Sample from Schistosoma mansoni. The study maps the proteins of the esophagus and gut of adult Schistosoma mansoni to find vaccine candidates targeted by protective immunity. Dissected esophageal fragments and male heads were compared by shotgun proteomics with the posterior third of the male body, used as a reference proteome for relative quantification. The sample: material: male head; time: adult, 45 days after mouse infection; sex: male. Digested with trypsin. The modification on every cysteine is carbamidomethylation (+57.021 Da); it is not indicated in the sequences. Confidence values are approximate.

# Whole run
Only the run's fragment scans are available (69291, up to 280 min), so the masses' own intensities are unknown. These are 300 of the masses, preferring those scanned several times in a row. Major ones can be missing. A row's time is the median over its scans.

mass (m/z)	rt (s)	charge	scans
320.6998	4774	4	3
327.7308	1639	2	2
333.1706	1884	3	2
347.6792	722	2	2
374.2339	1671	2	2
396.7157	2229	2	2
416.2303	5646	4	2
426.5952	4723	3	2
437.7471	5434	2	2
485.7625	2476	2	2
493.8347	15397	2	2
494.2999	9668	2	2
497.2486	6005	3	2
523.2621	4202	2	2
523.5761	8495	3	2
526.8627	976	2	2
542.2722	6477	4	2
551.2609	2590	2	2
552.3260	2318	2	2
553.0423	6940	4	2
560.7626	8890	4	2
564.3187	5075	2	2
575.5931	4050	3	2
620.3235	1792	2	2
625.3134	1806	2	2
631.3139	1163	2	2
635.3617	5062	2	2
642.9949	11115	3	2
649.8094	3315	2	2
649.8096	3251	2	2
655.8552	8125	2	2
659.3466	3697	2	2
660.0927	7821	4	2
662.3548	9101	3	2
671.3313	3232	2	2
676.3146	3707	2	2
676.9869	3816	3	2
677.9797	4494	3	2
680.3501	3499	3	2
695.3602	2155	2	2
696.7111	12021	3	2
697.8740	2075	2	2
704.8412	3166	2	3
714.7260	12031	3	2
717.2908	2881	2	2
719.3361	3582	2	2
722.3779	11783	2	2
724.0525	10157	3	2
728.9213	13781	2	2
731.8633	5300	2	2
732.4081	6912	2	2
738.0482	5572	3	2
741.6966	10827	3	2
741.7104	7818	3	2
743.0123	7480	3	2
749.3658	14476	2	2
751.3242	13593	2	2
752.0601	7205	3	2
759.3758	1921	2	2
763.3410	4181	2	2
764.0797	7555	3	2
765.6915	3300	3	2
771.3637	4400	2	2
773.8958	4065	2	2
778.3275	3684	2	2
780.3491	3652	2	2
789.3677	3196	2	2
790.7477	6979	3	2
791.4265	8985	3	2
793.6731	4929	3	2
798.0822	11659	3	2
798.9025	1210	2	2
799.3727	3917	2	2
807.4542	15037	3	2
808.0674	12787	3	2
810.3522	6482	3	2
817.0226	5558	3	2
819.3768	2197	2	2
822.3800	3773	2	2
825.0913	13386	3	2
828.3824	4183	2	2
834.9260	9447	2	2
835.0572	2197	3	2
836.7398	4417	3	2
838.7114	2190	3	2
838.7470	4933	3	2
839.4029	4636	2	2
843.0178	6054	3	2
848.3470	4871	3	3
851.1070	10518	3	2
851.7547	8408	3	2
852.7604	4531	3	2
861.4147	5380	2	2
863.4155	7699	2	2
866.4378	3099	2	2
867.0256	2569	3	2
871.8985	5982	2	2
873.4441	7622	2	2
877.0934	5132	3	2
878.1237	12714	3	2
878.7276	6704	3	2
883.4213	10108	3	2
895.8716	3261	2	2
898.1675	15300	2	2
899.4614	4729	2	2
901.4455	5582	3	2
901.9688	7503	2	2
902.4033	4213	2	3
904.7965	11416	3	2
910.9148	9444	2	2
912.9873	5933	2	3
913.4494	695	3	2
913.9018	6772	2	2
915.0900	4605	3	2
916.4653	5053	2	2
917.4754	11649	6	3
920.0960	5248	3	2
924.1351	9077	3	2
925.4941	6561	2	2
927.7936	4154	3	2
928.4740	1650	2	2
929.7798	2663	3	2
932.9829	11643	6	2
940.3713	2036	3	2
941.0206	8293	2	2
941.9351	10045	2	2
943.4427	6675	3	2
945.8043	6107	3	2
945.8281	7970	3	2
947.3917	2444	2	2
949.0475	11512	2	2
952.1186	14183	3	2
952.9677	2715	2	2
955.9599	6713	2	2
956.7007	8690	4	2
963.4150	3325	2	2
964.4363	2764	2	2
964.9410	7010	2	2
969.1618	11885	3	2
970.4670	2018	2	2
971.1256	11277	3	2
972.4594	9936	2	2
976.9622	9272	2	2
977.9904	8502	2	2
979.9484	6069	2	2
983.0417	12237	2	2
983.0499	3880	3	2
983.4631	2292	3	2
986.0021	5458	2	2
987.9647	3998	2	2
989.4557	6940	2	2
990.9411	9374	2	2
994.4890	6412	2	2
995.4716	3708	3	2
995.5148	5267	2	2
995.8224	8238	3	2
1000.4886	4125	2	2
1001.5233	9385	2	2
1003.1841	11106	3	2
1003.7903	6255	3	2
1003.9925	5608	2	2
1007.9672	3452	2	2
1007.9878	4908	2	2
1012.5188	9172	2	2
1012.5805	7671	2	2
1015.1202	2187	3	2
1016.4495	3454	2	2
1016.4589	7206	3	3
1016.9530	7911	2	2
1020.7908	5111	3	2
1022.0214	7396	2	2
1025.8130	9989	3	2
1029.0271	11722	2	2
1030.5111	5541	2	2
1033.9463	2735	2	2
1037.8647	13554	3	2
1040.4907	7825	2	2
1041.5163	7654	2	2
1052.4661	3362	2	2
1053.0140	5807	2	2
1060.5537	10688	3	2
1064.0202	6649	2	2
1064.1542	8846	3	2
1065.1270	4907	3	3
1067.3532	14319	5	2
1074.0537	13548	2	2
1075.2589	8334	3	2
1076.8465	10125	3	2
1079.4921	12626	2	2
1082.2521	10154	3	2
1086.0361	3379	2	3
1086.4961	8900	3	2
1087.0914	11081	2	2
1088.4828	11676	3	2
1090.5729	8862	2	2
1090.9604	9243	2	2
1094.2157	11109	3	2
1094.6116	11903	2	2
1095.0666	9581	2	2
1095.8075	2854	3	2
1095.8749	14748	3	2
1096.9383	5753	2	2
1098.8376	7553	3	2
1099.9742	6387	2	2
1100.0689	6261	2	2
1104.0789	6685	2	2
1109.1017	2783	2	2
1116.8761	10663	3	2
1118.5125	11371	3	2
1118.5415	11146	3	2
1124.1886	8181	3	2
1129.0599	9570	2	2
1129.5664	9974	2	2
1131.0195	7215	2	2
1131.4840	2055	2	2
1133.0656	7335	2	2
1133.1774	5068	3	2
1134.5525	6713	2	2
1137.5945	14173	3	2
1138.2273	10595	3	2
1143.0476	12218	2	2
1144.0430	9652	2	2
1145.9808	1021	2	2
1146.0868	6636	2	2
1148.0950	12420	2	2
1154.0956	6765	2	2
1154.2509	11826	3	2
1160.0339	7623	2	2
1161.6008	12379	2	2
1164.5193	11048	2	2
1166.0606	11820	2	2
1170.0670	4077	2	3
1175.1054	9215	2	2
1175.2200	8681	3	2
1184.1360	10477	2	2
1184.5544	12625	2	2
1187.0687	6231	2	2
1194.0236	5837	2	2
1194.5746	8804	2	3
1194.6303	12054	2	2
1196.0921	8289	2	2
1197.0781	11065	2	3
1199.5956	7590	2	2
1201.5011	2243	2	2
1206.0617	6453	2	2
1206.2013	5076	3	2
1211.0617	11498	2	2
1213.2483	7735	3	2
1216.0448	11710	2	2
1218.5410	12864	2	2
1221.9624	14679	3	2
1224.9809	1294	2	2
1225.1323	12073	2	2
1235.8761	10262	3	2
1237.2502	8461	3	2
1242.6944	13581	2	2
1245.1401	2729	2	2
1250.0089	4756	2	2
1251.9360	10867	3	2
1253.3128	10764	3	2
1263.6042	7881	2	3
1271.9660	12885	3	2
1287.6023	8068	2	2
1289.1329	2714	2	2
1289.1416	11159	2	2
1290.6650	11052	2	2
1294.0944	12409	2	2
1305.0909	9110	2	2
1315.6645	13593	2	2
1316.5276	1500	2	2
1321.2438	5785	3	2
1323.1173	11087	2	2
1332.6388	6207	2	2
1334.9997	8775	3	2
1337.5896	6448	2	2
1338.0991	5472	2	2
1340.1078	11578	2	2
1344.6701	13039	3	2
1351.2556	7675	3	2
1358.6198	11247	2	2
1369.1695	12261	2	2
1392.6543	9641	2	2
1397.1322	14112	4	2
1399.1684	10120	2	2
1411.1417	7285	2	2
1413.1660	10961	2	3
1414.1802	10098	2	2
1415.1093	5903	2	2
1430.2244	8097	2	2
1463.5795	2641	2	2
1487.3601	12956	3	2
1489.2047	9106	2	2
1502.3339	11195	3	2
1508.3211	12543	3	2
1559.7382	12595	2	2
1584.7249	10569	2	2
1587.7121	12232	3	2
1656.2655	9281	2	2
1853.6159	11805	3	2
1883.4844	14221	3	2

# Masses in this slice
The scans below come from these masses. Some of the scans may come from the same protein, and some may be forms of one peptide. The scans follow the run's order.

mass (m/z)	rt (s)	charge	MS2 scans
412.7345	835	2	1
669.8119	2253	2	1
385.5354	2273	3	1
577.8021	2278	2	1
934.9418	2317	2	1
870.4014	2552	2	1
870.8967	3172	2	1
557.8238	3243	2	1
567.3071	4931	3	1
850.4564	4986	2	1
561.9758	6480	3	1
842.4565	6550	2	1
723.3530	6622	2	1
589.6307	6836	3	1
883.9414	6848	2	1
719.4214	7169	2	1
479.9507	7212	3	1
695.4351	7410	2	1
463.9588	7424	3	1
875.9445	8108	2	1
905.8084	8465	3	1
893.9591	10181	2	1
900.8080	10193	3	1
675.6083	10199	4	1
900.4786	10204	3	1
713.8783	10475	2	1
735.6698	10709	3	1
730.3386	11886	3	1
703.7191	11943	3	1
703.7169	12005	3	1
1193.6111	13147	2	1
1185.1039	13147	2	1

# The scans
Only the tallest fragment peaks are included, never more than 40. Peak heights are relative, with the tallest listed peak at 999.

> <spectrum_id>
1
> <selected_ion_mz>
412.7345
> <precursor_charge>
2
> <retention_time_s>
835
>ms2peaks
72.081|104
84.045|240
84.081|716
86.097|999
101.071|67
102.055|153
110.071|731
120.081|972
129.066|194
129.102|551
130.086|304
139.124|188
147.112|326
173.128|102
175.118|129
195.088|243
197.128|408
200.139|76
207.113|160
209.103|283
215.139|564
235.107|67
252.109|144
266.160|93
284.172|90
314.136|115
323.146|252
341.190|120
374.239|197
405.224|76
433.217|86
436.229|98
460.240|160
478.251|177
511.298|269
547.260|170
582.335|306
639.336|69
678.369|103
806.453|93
What each peak is: 147.11 = y1 +K, 374.24 = y3 +NL, 511.30 = y4 +H, 582.34 = y5 +A, 129.10 = y1-H2O, 130.09 = y1-NH3, 433.22 = b4-H2O, 547.26 = b5-H2O, 102.06 = a1, 215.14 = a2, 209.10 = internal-AH, 252.11 = internal-HN, 323.15 = internal-AHN, 436.23 = internal-IAHN, 84.05 = imm(E-H2O), 84.08 = imm(K-NH3), 86.10 = imm(L/I), 110.07 = imm(H)
Proposed peptide: EIAHNLK
Assignment confidence: very strong
Next best: none in contention

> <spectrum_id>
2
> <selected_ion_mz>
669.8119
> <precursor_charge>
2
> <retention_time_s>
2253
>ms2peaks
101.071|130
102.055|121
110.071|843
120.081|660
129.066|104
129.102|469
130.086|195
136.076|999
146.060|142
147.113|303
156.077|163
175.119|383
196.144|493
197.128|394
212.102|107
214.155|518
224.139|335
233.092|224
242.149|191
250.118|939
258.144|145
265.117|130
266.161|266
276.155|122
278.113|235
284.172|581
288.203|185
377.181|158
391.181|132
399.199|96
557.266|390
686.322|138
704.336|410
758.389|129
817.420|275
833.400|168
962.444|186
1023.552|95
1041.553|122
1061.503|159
What each peak is: 147.11 = y1 +K, 276.16 = y2 +E, 391.18 = y3 +D, 833.40 = y7, 962.44 = y8 +E, 1061.50 = y9 +V, 278.11 = b2 +NY, 377.18 = b3 +V, 129.10 = y1-H2O, 130.09 = y1-NH3, 258.14 = y2-H2O, 250.12 = a2, 102.06 = imm(E), 136.08 = imm(Y)
Proposed peptide: NYVETNNLDEK
Assignment confidence: very strong
Next best: none in contention

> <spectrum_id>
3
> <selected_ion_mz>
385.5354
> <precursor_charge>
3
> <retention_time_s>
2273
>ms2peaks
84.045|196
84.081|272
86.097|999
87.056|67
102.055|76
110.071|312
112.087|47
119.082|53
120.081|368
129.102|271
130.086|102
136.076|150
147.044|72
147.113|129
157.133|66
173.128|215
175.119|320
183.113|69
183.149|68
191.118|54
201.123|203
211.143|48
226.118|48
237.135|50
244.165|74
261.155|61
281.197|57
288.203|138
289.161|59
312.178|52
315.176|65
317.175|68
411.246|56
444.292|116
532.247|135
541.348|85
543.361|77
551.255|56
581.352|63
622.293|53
What each peak is: 147.11 = y1 +K, 261.16 = y2 +N, 129.10 = y1-H2O, 130.09 = y1-NH3, 84.05 = imm(E-H2O), 84.08 = imm(K-NH3), 86.10 = imm(L/I), 87.06 = imm(N), 102.06 = imm(E), 110.07 = imm(H)
Proposed peptide: TQVHWEINK
Assignment confidence: strong
Next best: none in contention

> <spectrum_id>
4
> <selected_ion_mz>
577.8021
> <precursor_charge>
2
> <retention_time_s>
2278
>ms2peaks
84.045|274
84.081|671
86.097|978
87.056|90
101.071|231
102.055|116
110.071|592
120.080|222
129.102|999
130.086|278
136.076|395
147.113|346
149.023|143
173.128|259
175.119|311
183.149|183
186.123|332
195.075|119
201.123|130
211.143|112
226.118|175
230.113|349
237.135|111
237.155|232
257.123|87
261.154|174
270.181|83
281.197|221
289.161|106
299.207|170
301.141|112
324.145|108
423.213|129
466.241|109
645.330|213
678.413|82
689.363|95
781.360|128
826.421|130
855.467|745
What each peak is: 147.11 = y1 +K, 261.15 = y2 +N, 689.36 = y5 +WEI, 826.42 = y6 +H, 230.11 = b2 +TQ, 466.24 = b4 +VH, 781.36 = b6 +WE, 129.10 = y1-H2O, 130.09 = y1-NH3, 423.21 = internal-VHW, 84.05 = imm(E-H2O), 84.08 = imm(K-NH3), 86.10 = imm(L/I), 87.06 = imm(N), 101.07 = imm(Q), 102.06 = imm(E), 110.07 = imm(H)
Proposed peptide: TQVHWEINK
Assignment confidence: very strong
Next best: none in contention

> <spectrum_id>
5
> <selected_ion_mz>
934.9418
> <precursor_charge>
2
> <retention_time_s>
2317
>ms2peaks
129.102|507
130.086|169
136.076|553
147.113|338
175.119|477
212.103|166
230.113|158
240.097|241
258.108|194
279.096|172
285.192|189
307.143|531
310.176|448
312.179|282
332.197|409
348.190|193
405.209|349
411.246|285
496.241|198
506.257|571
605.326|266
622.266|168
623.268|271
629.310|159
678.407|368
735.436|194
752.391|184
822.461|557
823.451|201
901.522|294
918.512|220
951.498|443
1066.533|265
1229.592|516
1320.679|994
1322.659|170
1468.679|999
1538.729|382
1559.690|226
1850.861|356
What each peak is: 147.11 = y1 +K, 310.18 = y2 +Y, 496.24 = y4 +GE, 1538.73 = y14, 129.10 = y1-H2O, 130.09 = y1-NH3, 136.08 = imm(Y)
Proposed peptide: KSN(deam)GRPEFAANEAGEYK
Assignment confidence: strong
Next best: none in contention

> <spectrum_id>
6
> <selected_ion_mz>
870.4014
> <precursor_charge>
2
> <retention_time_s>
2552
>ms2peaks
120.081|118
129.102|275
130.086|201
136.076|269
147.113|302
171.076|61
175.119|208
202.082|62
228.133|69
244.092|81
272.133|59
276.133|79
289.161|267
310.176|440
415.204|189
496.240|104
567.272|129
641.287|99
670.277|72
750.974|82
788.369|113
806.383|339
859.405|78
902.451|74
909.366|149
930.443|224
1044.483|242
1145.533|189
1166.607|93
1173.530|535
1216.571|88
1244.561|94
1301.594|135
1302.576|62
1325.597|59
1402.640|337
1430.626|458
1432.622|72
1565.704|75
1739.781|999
Against scan 5, this peptide measures about 129.08 Da lighter. Shared peaks include scan 5's y1, y2 and y4.
What each peak is: 147.11 = y1 +K, 310.18 = y2 +Y, 496.24 = y4 +GE, 567.27 = y5 +A, 1325.60 = y12, 202.08 = b2 +SN, 415.20 = b4 +GR, 788.37 = b7 +PEF, 859.41 = b8 +A, 930.44 = b9 +A, 1044.48 = b10 +N, 1173.53 = b11 +E, 1244.56 = b12 +A, 1301.59 = b13 +G, 1430.63 = b14 +E, 129.10 = y1-H2O, 130.09 = y1-NH3, 902.45 = a9, 1145.53 = a11, 1216.57 = a12, 1402.64 = a14, 244.09 = internal-NE, 120.08 = imm(F), 136.08 = imm(Y)
Proposed peptide: SNGRPEFAANEAGEYK
Assignment confidence: very strong
Next best: none in contention

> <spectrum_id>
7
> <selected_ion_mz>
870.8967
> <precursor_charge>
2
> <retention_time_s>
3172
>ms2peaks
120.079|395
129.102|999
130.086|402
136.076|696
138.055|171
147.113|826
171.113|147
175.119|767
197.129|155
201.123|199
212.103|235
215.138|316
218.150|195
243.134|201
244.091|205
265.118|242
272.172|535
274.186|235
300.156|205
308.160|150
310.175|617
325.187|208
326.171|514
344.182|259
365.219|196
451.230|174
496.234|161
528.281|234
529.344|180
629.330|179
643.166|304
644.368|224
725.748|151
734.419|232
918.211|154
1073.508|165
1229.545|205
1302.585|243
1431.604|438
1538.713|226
Compared with scan 6, this peptide measures about 0.99 Da heavier. The peaks in common include that scan's y1, y2 and y4. Shifted by that mass: scan 6's b13 to 1302.59, b14 to 1431.60.
What each peak is: 147.11 = y1 +K, 310.18 = y2 +Y, 496.23 = y4 +GE, 1538.71 = y14, 1302.59 = b13, 1431.60 = b14 +E, 129.10 = y1-H2O, 130.09 = y1-NH3, 120.08 = imm(F), 136.08 = imm(Y)
Proposed peptide: SN(deam)GRPEFAANEAGEYK
Assignment confidence: moderate
Next best: none in contention

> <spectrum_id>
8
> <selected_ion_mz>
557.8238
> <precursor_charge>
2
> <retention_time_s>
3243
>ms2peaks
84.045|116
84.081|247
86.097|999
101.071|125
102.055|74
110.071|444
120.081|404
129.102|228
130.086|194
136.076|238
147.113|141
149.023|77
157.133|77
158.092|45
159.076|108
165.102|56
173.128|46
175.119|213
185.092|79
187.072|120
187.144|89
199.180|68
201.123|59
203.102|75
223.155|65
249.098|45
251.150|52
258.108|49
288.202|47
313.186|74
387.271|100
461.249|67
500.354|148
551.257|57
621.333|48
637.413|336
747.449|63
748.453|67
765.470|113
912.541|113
What each peak is: 175.12 = y1 +R, 288.20 = y2 +L, 387.27 = y3 +V, 500.35 = y4 +I, 637.41 = y5 +H, 765.47 = y6 +Q, 912.54 = y7 +F, 203.10 = b2 +TT, 158.09 = y1-NH3, 185.09 = b2-H2O, 223.16 = internal-HI-CO, 251.15 = internal-HI, 84.05 = imm(Q-NH3), 86.10 = imm(L/I), 101.07 = imm(Q), 110.07 = imm(H), 120.08 = imm(F)
Proposed peptide: TTFQHIVLR
Assignment confidence: very strong
Next best: none in contention

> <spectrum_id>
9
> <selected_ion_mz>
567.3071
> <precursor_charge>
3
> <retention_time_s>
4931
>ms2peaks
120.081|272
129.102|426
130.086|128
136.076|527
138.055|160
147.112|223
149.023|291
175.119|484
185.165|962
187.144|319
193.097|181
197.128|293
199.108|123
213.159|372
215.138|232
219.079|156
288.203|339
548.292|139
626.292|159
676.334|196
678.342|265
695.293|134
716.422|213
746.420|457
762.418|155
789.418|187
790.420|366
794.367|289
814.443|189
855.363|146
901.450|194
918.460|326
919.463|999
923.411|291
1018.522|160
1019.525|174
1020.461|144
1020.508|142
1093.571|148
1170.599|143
What each peak is: 147.11 = y1 +K, 814.44 = y8, 1170.60 = y11 +NEL, 213.16 = b2 +LV, 129.10 = y1-H2O, 130.09 = y1-NH3, 185.17 = a2
Proposed peptide: LVAM(ox)VNELSHSISGVK
Assignment confidence: strong
Next best: none in contention

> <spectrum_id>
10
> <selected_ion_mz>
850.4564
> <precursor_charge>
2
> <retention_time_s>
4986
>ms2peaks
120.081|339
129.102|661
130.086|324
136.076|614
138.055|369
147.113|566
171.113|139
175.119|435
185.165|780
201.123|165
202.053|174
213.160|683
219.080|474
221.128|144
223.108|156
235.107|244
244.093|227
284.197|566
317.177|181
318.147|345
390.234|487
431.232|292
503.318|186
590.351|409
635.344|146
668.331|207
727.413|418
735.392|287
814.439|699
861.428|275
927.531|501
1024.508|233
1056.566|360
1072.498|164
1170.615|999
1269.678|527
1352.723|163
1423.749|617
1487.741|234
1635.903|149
Same neutral mass as scan 9, in a different charge state. The peaks in common include scan 9's b2, y1, y8 and y11.
What each peak is: 147.11 = y1 +K, 390.23 = y4 +SGV, 503.32 = y5 +I, 590.35 = y6 +S, 727.41 = y7 +H, 814.44 = y8 +S, 927.53 = y9 +L, 1056.57 = y10 +E, 1170.62 = y11 +N, 1269.68 = y12 +V, 635.34 = y12²⁺, 1487.74 = y14 +AM(ox), 213.16 = b2 +LV, 284.20 = b3 +A, 431.23 = b4 +M(ox), 129.10 = y1-H2O, 130.09 = y1-NH3, 1352.72 = y13-CH4SO, 1423.75 = y14-CH4SO, 185.17 = a2, 171.11 = internal-VA, 201.12 = internal-LS, 219.08 = internal-AM(ox), 244.09 = internal-NE, 318.15 = internal-VAM(ox)
Proposed peptide: LVAM(ox)VNELSHSISGVK
Assignment confidence: very strong
Next best: none in contention

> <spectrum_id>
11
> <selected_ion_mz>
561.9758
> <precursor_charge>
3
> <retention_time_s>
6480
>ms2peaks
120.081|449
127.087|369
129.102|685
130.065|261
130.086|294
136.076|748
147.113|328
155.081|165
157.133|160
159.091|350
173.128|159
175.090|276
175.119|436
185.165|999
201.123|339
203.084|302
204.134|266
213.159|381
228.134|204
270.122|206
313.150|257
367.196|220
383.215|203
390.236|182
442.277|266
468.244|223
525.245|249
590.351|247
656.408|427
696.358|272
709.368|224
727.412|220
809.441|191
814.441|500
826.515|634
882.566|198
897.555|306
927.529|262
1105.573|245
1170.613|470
Compared with scan 10, this peptide measures about 15.99 Da lighter. Recurring here: that scan's b2, y1, y4, y6, y7, y8, y9 and y11.
What each peak is: 147.11 = y1 +K, 390.24 = y4 +SGV, 590.35 = y6 +SI, 727.41 = y7 +H, 814.44 = y8 +S, 927.53 = y9 +L, 1170.61 = y11 +NE, 213.16 = b2 +LV, 129.10 = y1-H2O, 130.09 = y1-NH3, 185.17 = a2
Proposed peptide: LVAMVNELSHSISGVK
Assignment confidence: very strong
Next best: none in contention
Probably co-isolated: GGIAGLTLPVAR (2+), giving 175.12 = y1, 228.13 = b3, 442.28 = y4, 656.41 = y6, 826.52 = y8, 897.56 = y9

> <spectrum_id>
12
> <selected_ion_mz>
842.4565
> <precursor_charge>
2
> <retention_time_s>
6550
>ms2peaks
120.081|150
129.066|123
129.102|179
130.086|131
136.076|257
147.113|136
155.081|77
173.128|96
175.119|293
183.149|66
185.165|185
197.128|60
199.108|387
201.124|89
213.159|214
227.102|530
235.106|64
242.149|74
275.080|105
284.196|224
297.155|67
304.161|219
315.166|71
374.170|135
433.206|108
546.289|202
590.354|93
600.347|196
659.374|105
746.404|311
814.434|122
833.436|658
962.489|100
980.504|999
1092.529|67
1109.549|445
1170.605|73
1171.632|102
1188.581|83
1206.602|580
Same neutral mass as scan 11, at another charge. The peaks in common include scan 11's b2, y1, y6, y8 and y11.
What each peak is: 147.11 = y1 +K, 590.35 = y6, 814.43 = y8 +SH, 1170.61 = y11 +NEL, 213.16 = b2 +LV, 284.20 = b3 +A, 129.10 = y1-H2O, 130.09 = y1-NH3, 185.17 = a2
Proposed peptide: LVAMVNELSHSISGVK
Assignment confidence: strong
Next best: none in contention

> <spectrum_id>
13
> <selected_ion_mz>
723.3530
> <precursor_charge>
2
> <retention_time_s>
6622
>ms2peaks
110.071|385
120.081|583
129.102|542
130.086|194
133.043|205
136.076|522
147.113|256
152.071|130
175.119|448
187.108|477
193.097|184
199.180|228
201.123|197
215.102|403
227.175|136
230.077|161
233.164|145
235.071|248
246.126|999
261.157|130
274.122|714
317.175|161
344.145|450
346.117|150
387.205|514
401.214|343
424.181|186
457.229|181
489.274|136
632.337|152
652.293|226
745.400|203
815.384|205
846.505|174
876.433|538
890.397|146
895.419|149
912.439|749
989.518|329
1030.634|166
What each peak is: 147.11 = y1 +K, 261.16 = y2 +N, 815.38 = y7, 912.44 = y8 +P, 274.12 = b2 +CL, 387.21 = b3 +L, 129.10 = y1-H2O, 130.09 = y1-NH3, 895.42 = y8-NH3, 133.04 = a1, 246.13 = a2, 424.18 = internal-PPND, 652.29 = internal-PPNDLD, 120.08 = imm(F)
Proposed peptide: CLLFPPNDLDNK
Assignment confidence: strong
Next best: none in contention
Probably co-isolated: DVELIMQQAGVSR (2+), giving 175.12 = y1, 215.10 = b2, 344.15 = b3, 457.23 = b4, 489.27 = y5, 876.43 = y8, 989.52 = y9

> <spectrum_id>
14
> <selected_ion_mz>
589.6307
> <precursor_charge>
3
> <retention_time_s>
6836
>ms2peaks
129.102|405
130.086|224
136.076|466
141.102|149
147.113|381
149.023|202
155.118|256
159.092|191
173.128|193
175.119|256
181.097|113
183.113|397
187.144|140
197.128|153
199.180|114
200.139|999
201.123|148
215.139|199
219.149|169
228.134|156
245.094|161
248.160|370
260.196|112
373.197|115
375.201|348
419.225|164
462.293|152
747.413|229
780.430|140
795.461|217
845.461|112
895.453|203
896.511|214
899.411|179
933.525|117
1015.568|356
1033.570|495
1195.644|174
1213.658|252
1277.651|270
What each peak is: 147.11 = y1 +K, 248.16 = y2 +T, 462.29 = y4 +TL, 795.46 = y7 +GYI, 896.51 = y8 +T, 1033.57 = y9 +H, 1277.65 = y11 +PM(ox), 228.13 = b2 +NL, 375.20 = b3 +F, 129.10 = y1-H2O, 130.09 = y1-NH3, 1015.57 = y9-H2O, 1213.66 = y11-CH4SO, 200.14 = a2, 187.14 = internal-IT-CO, 197.13 = internal-IT-H2O, 215.14 = internal-IT, 245.09 = internal-PM(ox), 136.08 = imm(Y)
Proposed peptide: NLFDPM(ox)HTGYITLTK
Assignment confidence: very strong
Next best: none in contention

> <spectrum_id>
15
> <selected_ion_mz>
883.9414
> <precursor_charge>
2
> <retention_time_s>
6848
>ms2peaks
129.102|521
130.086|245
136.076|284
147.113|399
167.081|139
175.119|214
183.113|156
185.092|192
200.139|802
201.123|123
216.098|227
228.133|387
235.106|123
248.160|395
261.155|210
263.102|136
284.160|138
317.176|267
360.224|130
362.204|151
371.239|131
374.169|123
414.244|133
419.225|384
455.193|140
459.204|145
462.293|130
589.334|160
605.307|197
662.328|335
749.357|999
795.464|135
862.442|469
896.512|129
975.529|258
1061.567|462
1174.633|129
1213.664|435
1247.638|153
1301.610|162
Same neutral mass as scan 14, in a different charge state and at about the same time. The peaks in common include scan 14's b2, y1, y2, y4, y7 and y8.
What each peak is: 147.11 = y1 +K, 248.16 = y2 +T, 462.29 = y4 +TL, 795.46 = y7 +GYI, 896.51 = y8 +T, 228.13 = b2 +NL, 129.10 = y1-H2O, 130.09 = y1-NH3, 1213.66 = y11-CH4SO, 200.14 = a2, 136.08 = imm(Y)
Proposed peptide: NLFDPM(ox)HTGYITLTK
Assignment confidence: strong
Next best: none in contention

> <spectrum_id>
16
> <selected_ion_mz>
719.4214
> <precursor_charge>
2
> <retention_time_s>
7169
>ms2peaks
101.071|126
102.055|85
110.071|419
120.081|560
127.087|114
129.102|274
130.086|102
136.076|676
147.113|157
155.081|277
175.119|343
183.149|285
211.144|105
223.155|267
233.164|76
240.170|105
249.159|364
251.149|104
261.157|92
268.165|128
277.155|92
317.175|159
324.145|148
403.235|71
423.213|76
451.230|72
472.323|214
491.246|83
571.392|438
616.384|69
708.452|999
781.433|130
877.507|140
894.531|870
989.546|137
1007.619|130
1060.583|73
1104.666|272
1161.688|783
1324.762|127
What each peak is: 175.12 = y1 +R, 472.32 = y4 +VVV, 571.39 = y5 +V, 708.45 = y6 +H, 894.53 = y7 +W, 1007.62 = y8 +I, 1104.67 = y9 +P, 1161.69 = y10 +G, 1324.76 = y11 +Y, 277.16 = b2 +IY, 877.51 = y7-NH3, 249.16 = a2, 127.09 = internal-GP-CO, 155.08 = internal-GP, 183.15 = internal-PI-CO, 211.14 = internal-PI, 268.17 = internal-GPI, 324.15 = internal-WH, 423.21 = internal-WHV, 110.07 = imm(H), 136.08 = imm(Y)
Proposed peptide: IYGPIWHVVVVR
Assignment confidence: very strong
Next best: none in contention

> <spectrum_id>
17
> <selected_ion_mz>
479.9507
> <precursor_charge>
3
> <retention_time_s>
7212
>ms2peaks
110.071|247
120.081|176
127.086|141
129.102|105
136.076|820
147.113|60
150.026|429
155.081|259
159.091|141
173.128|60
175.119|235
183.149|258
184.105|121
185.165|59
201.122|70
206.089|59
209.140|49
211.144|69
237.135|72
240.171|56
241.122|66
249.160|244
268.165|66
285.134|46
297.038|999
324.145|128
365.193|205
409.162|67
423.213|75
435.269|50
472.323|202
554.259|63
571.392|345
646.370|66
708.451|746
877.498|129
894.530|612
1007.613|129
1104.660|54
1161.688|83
The same neutral mass as scan 16, in a different charge state. Recurring here: scan 16's y1, y4, y5, y6, y7, y8, y9 and y10.
What each peak is: 175.12 = y1 +R, 472.32 = y4 +VVV, 571.39 = y5 +V, 708.45 = y6 +H, 894.53 = y7 +W, 1007.61 = y8 +I, 1104.66 = y9 +P, 1161.69 = y10 +G, 877.50 = y7-NH3, 249.16 = a2, 127.09 = internal-GP-CO, 155.08 = internal-GP, 183.15 = internal-PI-CO, 209.14 = internal-HV-CO, 211.14 = internal-PI, 237.14 = internal-HV, 268.17 = internal-GPI, 324.15 = internal-WH, 423.21 = internal-WHV, 435.27 = internal-HVVV, 110.07 = imm(H), 136.08 = imm(Y), 159.09 = imm(W)
Proposed peptide: IYGPIWHVVVVR
Assignment confidence: very strong
Next best: none in contention

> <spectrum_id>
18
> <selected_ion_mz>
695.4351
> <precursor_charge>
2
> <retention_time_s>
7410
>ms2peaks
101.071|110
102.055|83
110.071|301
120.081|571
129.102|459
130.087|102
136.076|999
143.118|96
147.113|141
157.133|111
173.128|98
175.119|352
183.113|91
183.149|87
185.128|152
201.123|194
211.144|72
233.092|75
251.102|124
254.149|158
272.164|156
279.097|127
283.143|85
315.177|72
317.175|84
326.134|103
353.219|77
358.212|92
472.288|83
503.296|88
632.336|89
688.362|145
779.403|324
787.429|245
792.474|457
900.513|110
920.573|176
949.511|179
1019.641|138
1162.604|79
What each peak is: 175.12 = y1 +R, 792.47 = y6, 920.57 = y7 +K, 1019.64 = y8 +V, 185.13 = b2 +LA, 272.16 = b3 +S, 254.15 = b3-H2O, 353.22 = b4-H2O, 157.13 = a2, 358.21 = internal-PIF, 120.08 = imm(F)
Proposed peptide: LASVVKPIFIFR
Assignment confidence: very strong
Next best: none in contention
Probably co-isolated: YDYGIFEQSIR (2+), giving 279.10 = b2, 503.30 = y4, 632.34 = y5, 779.40 = y6, 949.51 = y8

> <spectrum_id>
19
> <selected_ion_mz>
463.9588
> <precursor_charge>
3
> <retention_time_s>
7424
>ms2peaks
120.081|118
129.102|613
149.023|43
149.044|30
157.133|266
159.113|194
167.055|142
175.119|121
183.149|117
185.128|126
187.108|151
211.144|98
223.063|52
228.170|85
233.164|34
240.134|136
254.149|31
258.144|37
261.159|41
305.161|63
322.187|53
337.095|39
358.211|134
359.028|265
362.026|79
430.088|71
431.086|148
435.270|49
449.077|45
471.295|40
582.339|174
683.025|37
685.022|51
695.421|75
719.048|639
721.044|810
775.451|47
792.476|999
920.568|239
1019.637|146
Same neutral mass as scan 18, at another charge and at about the same time. Recurring here: that scan's b2, y1, y6, y7 and y8.
What each peak is: 175.12 = y1 +R, 322.19 = y2 +F, 435.27 = y3 +I, 582.34 = y4 +F, 695.42 = y5 +I, 792.48 = y6 +P, 920.57 = y7 +K, 1019.64 = y8 +V, 185.13 = b2 +LA, 305.16 = y2-NH3, 775.45 = y6-NH3, 254.15 = b3-H2O, 157.13 = a2, 240.13 = internal-ASV-H2O, 258.14 = internal-ASV, 358.21 = internal-PIF, 471.30 = internal-PIFI, 120.08 = imm(F)
Proposed peptide: LASVVKPIFIFR
Assignment confidence: very strong
Next best: none in contention

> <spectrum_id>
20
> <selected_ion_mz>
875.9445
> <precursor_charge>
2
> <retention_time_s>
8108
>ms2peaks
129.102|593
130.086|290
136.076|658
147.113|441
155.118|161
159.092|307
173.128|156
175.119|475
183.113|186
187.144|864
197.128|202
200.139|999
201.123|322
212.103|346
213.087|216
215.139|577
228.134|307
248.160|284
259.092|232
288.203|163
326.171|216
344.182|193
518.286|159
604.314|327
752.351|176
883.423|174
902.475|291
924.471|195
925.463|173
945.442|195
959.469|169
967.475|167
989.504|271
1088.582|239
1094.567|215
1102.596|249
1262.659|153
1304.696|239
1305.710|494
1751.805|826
Relative to scan 15, the neutral mass is about 15.99 Da lighter. The peaks in common include that scan's b2, y1 and y2.
What each peak is: 147.11 = y1 +K, 248.16 = y2 +T, 228.13 = b2 +NL, 129.10 = y1-H2O, 130.09 = y1-NH3, 200.14 = a2, 136.08 = imm(Y)
Proposed peptide: NLFDPMHTGYITLTK
Assignment confidence: weak
Next best: none in contention

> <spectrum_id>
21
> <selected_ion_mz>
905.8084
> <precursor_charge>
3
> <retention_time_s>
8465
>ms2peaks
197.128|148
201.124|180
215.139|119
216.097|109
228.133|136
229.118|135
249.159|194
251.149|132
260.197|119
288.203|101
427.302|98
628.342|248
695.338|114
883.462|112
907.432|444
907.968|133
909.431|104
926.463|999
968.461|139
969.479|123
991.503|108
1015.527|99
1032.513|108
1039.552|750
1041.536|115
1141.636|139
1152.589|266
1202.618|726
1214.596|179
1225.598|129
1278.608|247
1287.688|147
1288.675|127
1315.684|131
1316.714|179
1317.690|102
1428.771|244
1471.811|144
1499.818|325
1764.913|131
What each peak is: 260.20 = y2 +IK, 926.46 = b9, 1039.55 = b10 +I, 1202.62 = b11 +Y, 1315.68 = b12 +I, 1428.77 = b13 +I, 1499.82 = b14 +A, 1764.91 = b16 +HQ, 1152.59 = y10-CH4SO, 909.43 = b9-NH3, 991.50 = b18-NH3²⁺, 1471.81 = a14, 197.13 = internal-TL-H2O, 201.12 = internal-SI, 215.14 = internal-TL, 216.10 = internal-NT, 229.12 = internal-DI
Proposed peptide: RPANTLASDIYIIAHQM(ox)SITDQIK
Assignment confidence: strong
Next best: none in contention

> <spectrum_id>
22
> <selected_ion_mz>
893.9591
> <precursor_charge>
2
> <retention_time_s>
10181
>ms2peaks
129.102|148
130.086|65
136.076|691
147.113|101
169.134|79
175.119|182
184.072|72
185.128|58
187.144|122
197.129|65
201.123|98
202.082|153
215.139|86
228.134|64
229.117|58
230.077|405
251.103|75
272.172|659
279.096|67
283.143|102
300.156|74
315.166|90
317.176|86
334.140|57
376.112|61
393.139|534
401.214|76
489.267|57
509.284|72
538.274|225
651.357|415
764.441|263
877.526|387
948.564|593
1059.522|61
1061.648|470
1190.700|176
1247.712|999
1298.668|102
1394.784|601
What each peak is: 175.12 = y1 +R, 272.17 = y2 +P, 401.21 = y3 +E, 538.27 = y4 +H, 651.36 = y5 +L, 764.44 = y6 +I, 877.53 = y7 +L, 948.56 = y8 +A, 1061.65 = y9 +L, 1190.70 = y10 +E, 1247.71 = y11 +G, 1394.78 = y12 +F, 230.08 = b2 +ND, 393.14 = b3 +Y, 376.11 = b3-NH3, 202.08 = a2, 185.13 = internal-LA, 251.10 = internal-DY-CO, 279.10 = internal-DY, 300.16 = internal-GEL, 334.14 = internal-FGE, 136.08 = imm(Y)
Proposed peptide: NDYFGELALILHEPR
Assignment confidence: very strong
Next best: none in contention

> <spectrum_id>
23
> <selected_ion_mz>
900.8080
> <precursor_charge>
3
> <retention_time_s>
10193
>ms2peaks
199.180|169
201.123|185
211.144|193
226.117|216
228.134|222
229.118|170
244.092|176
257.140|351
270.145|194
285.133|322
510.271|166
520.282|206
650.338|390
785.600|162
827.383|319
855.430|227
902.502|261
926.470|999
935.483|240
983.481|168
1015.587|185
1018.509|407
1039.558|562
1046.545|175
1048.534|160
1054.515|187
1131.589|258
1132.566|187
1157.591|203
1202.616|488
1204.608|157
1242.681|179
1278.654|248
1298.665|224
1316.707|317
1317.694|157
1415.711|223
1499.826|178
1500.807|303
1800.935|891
What each peak is: 935.48 = y8, 926.47 = b9, 1039.56 = b10 +I, 520.28 = b10²⁺, 1202.62 = b11 +Y, 1499.83 = b14 +IIA, 1298.67 = b12-NH3
Proposed peptide: RPANTLASDIYIIAHQMSITDQIK via the M+1 peak
Assignment confidence: weak
Next best: RPANTLASDIYIIAHQ(deam)MSITDQIK (very weak)

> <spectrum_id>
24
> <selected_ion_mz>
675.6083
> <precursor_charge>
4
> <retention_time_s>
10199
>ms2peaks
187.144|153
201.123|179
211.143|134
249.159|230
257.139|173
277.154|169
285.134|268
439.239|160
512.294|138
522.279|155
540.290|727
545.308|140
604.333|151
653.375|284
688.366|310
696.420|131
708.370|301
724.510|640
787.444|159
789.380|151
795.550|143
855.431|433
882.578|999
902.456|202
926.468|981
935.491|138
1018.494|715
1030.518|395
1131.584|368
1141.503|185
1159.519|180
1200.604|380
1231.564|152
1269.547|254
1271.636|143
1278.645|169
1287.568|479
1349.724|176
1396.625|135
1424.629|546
What each peak is: 604.33 = y5, 935.49 = y8 +MSI, 1200.60 = y10 +HQ, 1271.64 = y11 +A, 439.24 = b4, 540.29 = b5 +T, 653.38 = b6 +L, 926.47 = b9 +ASD, 522.28 = b5-H2O, 512.29 = a5
Proposed peptide: RPANTLASDIYIIAHQMSITDQIK
Assignment confidence: strong
Next best: none in contention

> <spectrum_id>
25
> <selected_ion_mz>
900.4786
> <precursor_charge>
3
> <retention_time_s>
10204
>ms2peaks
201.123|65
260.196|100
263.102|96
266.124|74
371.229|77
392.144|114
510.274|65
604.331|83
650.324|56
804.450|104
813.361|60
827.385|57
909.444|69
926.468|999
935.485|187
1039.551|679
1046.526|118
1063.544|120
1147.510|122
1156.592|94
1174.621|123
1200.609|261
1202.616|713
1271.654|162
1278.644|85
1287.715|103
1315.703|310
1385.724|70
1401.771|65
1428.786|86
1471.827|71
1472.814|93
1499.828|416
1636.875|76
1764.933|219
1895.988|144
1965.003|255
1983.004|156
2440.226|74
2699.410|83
Same neutral mass as scan 24, at another charge and at about the same time. Shared peaks include that scan's b9, y5, y8, y10 and y11.
What each peak is: 260.20 = y2 +IK, 604.33 = y5 +TDQ, 804.45 = y7 +SI, 935.49 = y8 +M, 1063.54 = y9 +Q, 1200.61 = y10 +H, 1271.65 = y11 +A, 926.47 = b9, 1039.55 = b10 +I, 1202.62 = b11 +Y, 1315.70 = b12 +I, 1428.79 = b13 +I, 1499.83 = b14 +A, 1636.88 = b15 +H, 1764.93 = b16 +Q, 1895.99 = b17 +M, 1983.00 = b18 +S, 1156.59 = b21²⁺ +ITD, 2440.23 = b22 +Q, 371.23 = y3-NH3, 1046.53 = y9-NH3, 909.44 = b9-NH3, 1965.00 = b18-H2O, 1174.62 = a11, 1471.83 = a14, 2699.41 = precursor, 201.12 = internal-SI, 266.12 = internal-HQ
Proposed peptide: RPANTLASDIYIIAHQMSITDQIK
Assignment confidence: very strong
Next best: none in contention

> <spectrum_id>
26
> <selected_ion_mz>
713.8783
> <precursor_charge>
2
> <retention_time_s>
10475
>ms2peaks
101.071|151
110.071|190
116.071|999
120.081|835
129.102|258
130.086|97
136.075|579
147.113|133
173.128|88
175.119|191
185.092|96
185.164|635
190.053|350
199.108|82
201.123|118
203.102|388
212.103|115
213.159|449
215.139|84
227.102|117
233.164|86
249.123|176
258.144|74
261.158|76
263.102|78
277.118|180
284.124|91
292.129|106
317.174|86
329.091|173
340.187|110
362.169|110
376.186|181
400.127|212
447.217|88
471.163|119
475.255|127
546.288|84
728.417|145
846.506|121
What each peak is: 147.11 = y1 +K, 728.42 = y6, 190.05 = b1 +(ac)-M(ox), 129.10 = y1-H2O, 130.09 = y1-NH3, 258.14 = y2-H2O
Proposed peptide: (ac)-M(ox)IPEGLPELLEK
Assignment confidence: strong
Next best: none in contention

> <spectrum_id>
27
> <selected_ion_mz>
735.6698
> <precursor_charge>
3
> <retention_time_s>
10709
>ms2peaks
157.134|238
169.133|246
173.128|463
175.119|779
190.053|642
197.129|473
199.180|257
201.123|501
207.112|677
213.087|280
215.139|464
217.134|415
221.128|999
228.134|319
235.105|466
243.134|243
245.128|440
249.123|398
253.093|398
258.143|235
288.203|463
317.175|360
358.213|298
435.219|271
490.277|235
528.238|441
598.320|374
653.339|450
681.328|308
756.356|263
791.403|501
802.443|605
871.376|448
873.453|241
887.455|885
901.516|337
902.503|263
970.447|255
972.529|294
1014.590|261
What each peak is: 528.24 = y4, 756.36 = y6 +LD, 871.38 = y7 +D, 970.45 = y8 +V, 190.05 = b1 +(ac)-M(ox), 258.14 = y2-H2O
Proposed peptide: (ac)-M(ox)DPFLHAFFAVDLDHDEK
Assignment confidence: strong
Next best: none in contention

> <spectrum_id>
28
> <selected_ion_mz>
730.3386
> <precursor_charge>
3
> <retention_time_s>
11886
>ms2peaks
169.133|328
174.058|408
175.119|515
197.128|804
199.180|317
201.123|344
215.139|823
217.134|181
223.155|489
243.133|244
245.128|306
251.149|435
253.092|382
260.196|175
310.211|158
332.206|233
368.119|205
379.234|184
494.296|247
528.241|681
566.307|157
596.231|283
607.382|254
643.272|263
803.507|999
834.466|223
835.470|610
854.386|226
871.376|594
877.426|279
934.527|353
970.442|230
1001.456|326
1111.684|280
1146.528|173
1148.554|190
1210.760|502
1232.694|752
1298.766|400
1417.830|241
Against scan 27, this peptide measures about 15.99 Da lighter. Recurring here: that scan's y4, y7 and y8. Moved by the same mass: scan 27's b1 to 174.06.
What each peak is: 528.24 = y4, 643.27 = y5 +D, 871.38 = y7 +DL, 970.44 = y8 +V, 174.06 = b1 +(ac)-M, 854.39 = b7, 1001.46 = b8 +F
Proposed peptide: (ac)-MDPFLHAFFAVDLDHDEK
Assignment confidence: strong
Next best: none in contention

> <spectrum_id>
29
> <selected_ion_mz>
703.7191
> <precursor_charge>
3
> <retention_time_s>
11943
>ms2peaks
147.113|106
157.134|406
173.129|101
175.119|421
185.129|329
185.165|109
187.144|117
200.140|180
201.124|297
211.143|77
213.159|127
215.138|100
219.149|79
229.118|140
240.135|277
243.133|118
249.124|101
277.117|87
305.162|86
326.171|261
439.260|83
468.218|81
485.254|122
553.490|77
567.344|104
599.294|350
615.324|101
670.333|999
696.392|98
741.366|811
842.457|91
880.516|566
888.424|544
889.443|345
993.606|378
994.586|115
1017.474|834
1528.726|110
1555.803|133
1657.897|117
What each peak is: 175.12 = y1 +R, 485.25 = y3 +YF, 243.13 = y3²⁺, 599.29 = y4 +N, 670.33 = y5 +A, 741.37 = y6 +A, 888.42 = y7 +F, 1017.47 = y8 +E, 615.32 = y10²⁺ +LV, 185.13 = b2 +AI, 880.52 = b8, 993.61 = b9 +L, 305.16 = y2-NH3, 468.22 = y3-NH3, 157.13 = a2, 185.17 = internal-LV-CO, 201.12 = internal-ID-CO, 211.14 = internal-PI, 213.16 = internal-LV, 229.12 = internal-ID, 249.12 = internal-EF-CO, 277.12 = internal-EF, 326.17 = internal-PID
Proposed peptide: AILEKPIDLVEFAANYFR
Assignment confidence: very strong
Next best: none in contention

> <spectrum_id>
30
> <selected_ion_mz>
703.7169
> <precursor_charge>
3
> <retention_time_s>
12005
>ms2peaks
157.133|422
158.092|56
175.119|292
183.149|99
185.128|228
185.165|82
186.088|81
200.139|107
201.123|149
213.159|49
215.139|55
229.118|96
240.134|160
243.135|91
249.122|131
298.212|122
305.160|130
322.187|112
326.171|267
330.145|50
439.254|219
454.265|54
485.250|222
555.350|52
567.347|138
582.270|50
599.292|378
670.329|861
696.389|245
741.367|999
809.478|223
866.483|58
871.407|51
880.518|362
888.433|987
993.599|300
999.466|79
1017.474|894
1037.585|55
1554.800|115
Same precursor as scan 29. Shared peaks include scan 29's b9, y1, y3, y4, y5, y6, y7 and y8.
What each peak is: 175.12 = y1 +R, 322.19 = y2 +F, 485.25 = y3 +Y, 599.29 = y4 +N, 670.33 = y5 +A, 741.37 = y6 +A, 888.43 = y7 +F, 1017.47 = y8 +E, 1554.80 = y13, 185.13 = b2 +AI, 298.21 = b3 +L, 555.35 = b5 +EK, 880.52 = b8 +PID, 993.60 = b9 +L, 158.09 = y1-NH3, 305.16 = y2-NH3, 582.27 = y4-NH3, 871.41 = y7-NH3, 999.47 = y8-H2O, 157.13 = a2, 185.17 = internal-LV-CO, 186.09 = internal-AN, 201.12 = internal-ID-CO, 213.16 = internal-LV, 215.14 = internal-LE-CO, 229.12 = internal-ID, 243.14 = internal-LE, 326.17 = internal-PID, 439.25 = internal-PIDL, 454.27 = internal-KPID
Proposed peptide: AILEKPIDLVEFAANYFR
Assignment confidence: very strong
Next best: none in contention

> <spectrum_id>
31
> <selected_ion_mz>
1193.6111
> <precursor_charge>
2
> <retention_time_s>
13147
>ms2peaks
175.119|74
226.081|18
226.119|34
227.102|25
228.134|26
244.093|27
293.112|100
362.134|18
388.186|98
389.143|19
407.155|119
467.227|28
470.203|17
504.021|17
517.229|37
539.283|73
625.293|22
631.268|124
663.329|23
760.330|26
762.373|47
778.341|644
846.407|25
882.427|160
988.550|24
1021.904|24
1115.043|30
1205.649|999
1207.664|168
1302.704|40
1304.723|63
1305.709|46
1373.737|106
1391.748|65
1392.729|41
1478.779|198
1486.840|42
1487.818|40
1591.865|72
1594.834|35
What each peak is: 175.12 = y1 +R, 467.23 = y3 +YE, 625.29 = y5 +SA, 882.43 = y8 +GSL, 1205.65 = y11 +PLL, 1304.72 = y12 +V, 1478.78 = y14 +SS, 1591.87 = y15 +L, 388.19 = b3-NH3, 517.23 = b4-NH3, 631.27 = b5-NH3, 778.34 = b6-NH3, 226.08 = internal-EN-H2O, 244.09 = internal-EN, 293.11 = internal-YE, 389.14 = internal-YEN-H2O, 407.16 = internal-YEN
Proposed peptide: QLYENFLSSVPLLGSLSAYER
Assignment confidence: strong
Next best: none in contention

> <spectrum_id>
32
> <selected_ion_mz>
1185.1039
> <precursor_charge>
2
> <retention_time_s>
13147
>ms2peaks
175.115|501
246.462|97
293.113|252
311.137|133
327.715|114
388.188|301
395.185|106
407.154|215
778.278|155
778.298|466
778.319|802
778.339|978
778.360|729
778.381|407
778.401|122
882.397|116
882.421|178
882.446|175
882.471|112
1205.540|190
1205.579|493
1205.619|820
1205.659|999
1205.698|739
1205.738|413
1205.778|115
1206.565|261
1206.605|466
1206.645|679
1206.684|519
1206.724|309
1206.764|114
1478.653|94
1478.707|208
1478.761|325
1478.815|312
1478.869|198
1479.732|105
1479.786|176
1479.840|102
Against scan 31, the neutral mass is about 17.01 Da lighter. The peaks in common include scan 31's y8, y11 and y14.
What each peak is: 882.42 = y8, 1205.66 = y11 +PLL, 1478.76 = y14 +SSV, 388.19 = b3 +(pyro)-QLY, 778.34 = b6 +ENF, 407.15 = internal-YEN
Proposed peptide: (pyro)-QLYENFLSSVPLLGSLSAYER
Assignment confidence: strong
Next best: none in contention

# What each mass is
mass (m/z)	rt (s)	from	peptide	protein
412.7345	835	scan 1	EIAHNLK	SmTAL11
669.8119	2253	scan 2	NYVETNNLDEK	SmTAL11
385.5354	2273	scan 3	TQVHWEINK	Putative copii-coated vesicle membrane protein P24 (G4VE02)
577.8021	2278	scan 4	TQVHWEINK	Putative copii-coated vesicle membrane protein P24 (G4VE02)
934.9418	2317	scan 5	KSN(deam)GRPEFAANEAGEYK	Putative copii-coated vesicle membrane protein P24 (G4VE02)
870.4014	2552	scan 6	SNGRPEFAANEAGEYK	Putative copii-coated vesicle membrane protein P24 (G4VE02)
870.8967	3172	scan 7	SN(deam)GRPEFAANEAGEYK (uncertain)	Putative copii-coated vesicle membrane protein P24 (G4VE02), if the peptide is right
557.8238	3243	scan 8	TTFQHIVLR	Camp-dependent protein kinase regulatory chain,putative (G4LUC8)
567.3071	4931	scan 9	LVAM(ox)VNELSHSISGVK	Putative copii-coated vesicle membrane protein P24 (G4VE02)
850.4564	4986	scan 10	LVAM(ox)VNELSHSISGVK	Putative copii-coated vesicle membrane protein P24 (G4VE02)
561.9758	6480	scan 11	LVAMVNELSHSISGVK	Putative copii-coated vesicle membrane protein P24 (G4VE02)
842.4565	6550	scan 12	LVAMVNELSHSISGVK	Putative copii-coated vesicle membrane protein P24 (G4VE02)
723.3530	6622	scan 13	CLLFPPNDLDNK	SmTAL11
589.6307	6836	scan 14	NLFDPM(ox)HTGYITLTK	SmTAL11
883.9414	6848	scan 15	NLFDPM(ox)HTGYITLTK	SmTAL11
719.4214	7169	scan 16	IYGPIWHVVVVR	SmTAL11
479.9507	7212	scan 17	IYGPIWHVVVVR	SmTAL11
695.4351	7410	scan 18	LASVVKPIFIFR	Camp-dependent protein kinase regulatory chain,putative (G4LUC8)
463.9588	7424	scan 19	LASVVKPIFIFR	Camp-dependent protein kinase regulatory chain,putative (G4LUC8)
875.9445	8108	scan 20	NLFDPMHTGYITLTK (uncertain)	SmTAL11, if the peptide is right
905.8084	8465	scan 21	RPANTLASDIYIIAHQM(ox)SITDQIK	SmTAL11
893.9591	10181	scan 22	NDYFGELALILHEPR	Camp-dependent protein kinase regulatory chain,putative (G4LUC8)
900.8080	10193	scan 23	RPANTLASDIYIIAHQMSITDQIK via the M+1 peak (uncertain)	SmTAL11, if the peptide is right
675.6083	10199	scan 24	RPANTLASDIYIIAHQMSITDQIK	SmTAL11
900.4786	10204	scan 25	RPANTLASDIYIIAHQMSITDQIK	SmTAL11
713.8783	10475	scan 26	(ac)-M(ox)IPEGLPELLEK	Camp-dependent protein kinase regulatory chain,putative (G4LUC8)
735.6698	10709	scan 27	(ac)-M(ox)DPFLHAFFAVDLDHDEK	SmTAL11
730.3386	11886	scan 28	(ac)-MDPFLHAFFAVDLDHDEK	SmTAL11
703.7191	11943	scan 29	AILEKPIDLVEFAANYFR	Camp-dependent protein kinase regulatory chain,putative (G4LUC8)
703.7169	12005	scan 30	AILEKPIDLVEFAANYFR	Camp-dependent protein kinase regulatory chain,putative (G4LUC8)
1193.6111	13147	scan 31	QLYENFLSSVPLLGSLSAYER	Camp-dependent protein kinase regulatory chain,putative (G4LUC8)
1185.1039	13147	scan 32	(pyro)-QLYENFLSSVPLLGSLSAYER	Camp-dependent protein kinase regulatory chain,putative (G4LUC8)

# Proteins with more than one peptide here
- Scans 1, 2, 13, 14, 15, 16, 17, 21, 24, 25, 27 and 28: 7 peptides of Tegumental antigen (SmTAL11, G4VA28). These scans cover residues 1-18, 26-36, 43-57, 79-102, 109-127 and 133-144 of its 180 residues. Scans 20 and 23 may belong here too.
- Scans 3, 4, 5, 6, 9, 10, 11 and 12: 4 peptides of Putative copii-coated vesicle membrane protein P24 (G4VE02). These scans cover residues 72-88, 127-142 and 152-160 of its 198 residues. Scan 7 may belong here too.
- Scans 8, 18, 19, 22, 26, 29, 30, 31 and 32: 6 peptides of Camp-dependent protein kinase regulatory chain,putative (G4LUC8). These scans cover residues 1-12, 17-34, 87-98, 188-196, 203-223 and 279-293 of its 358 residues.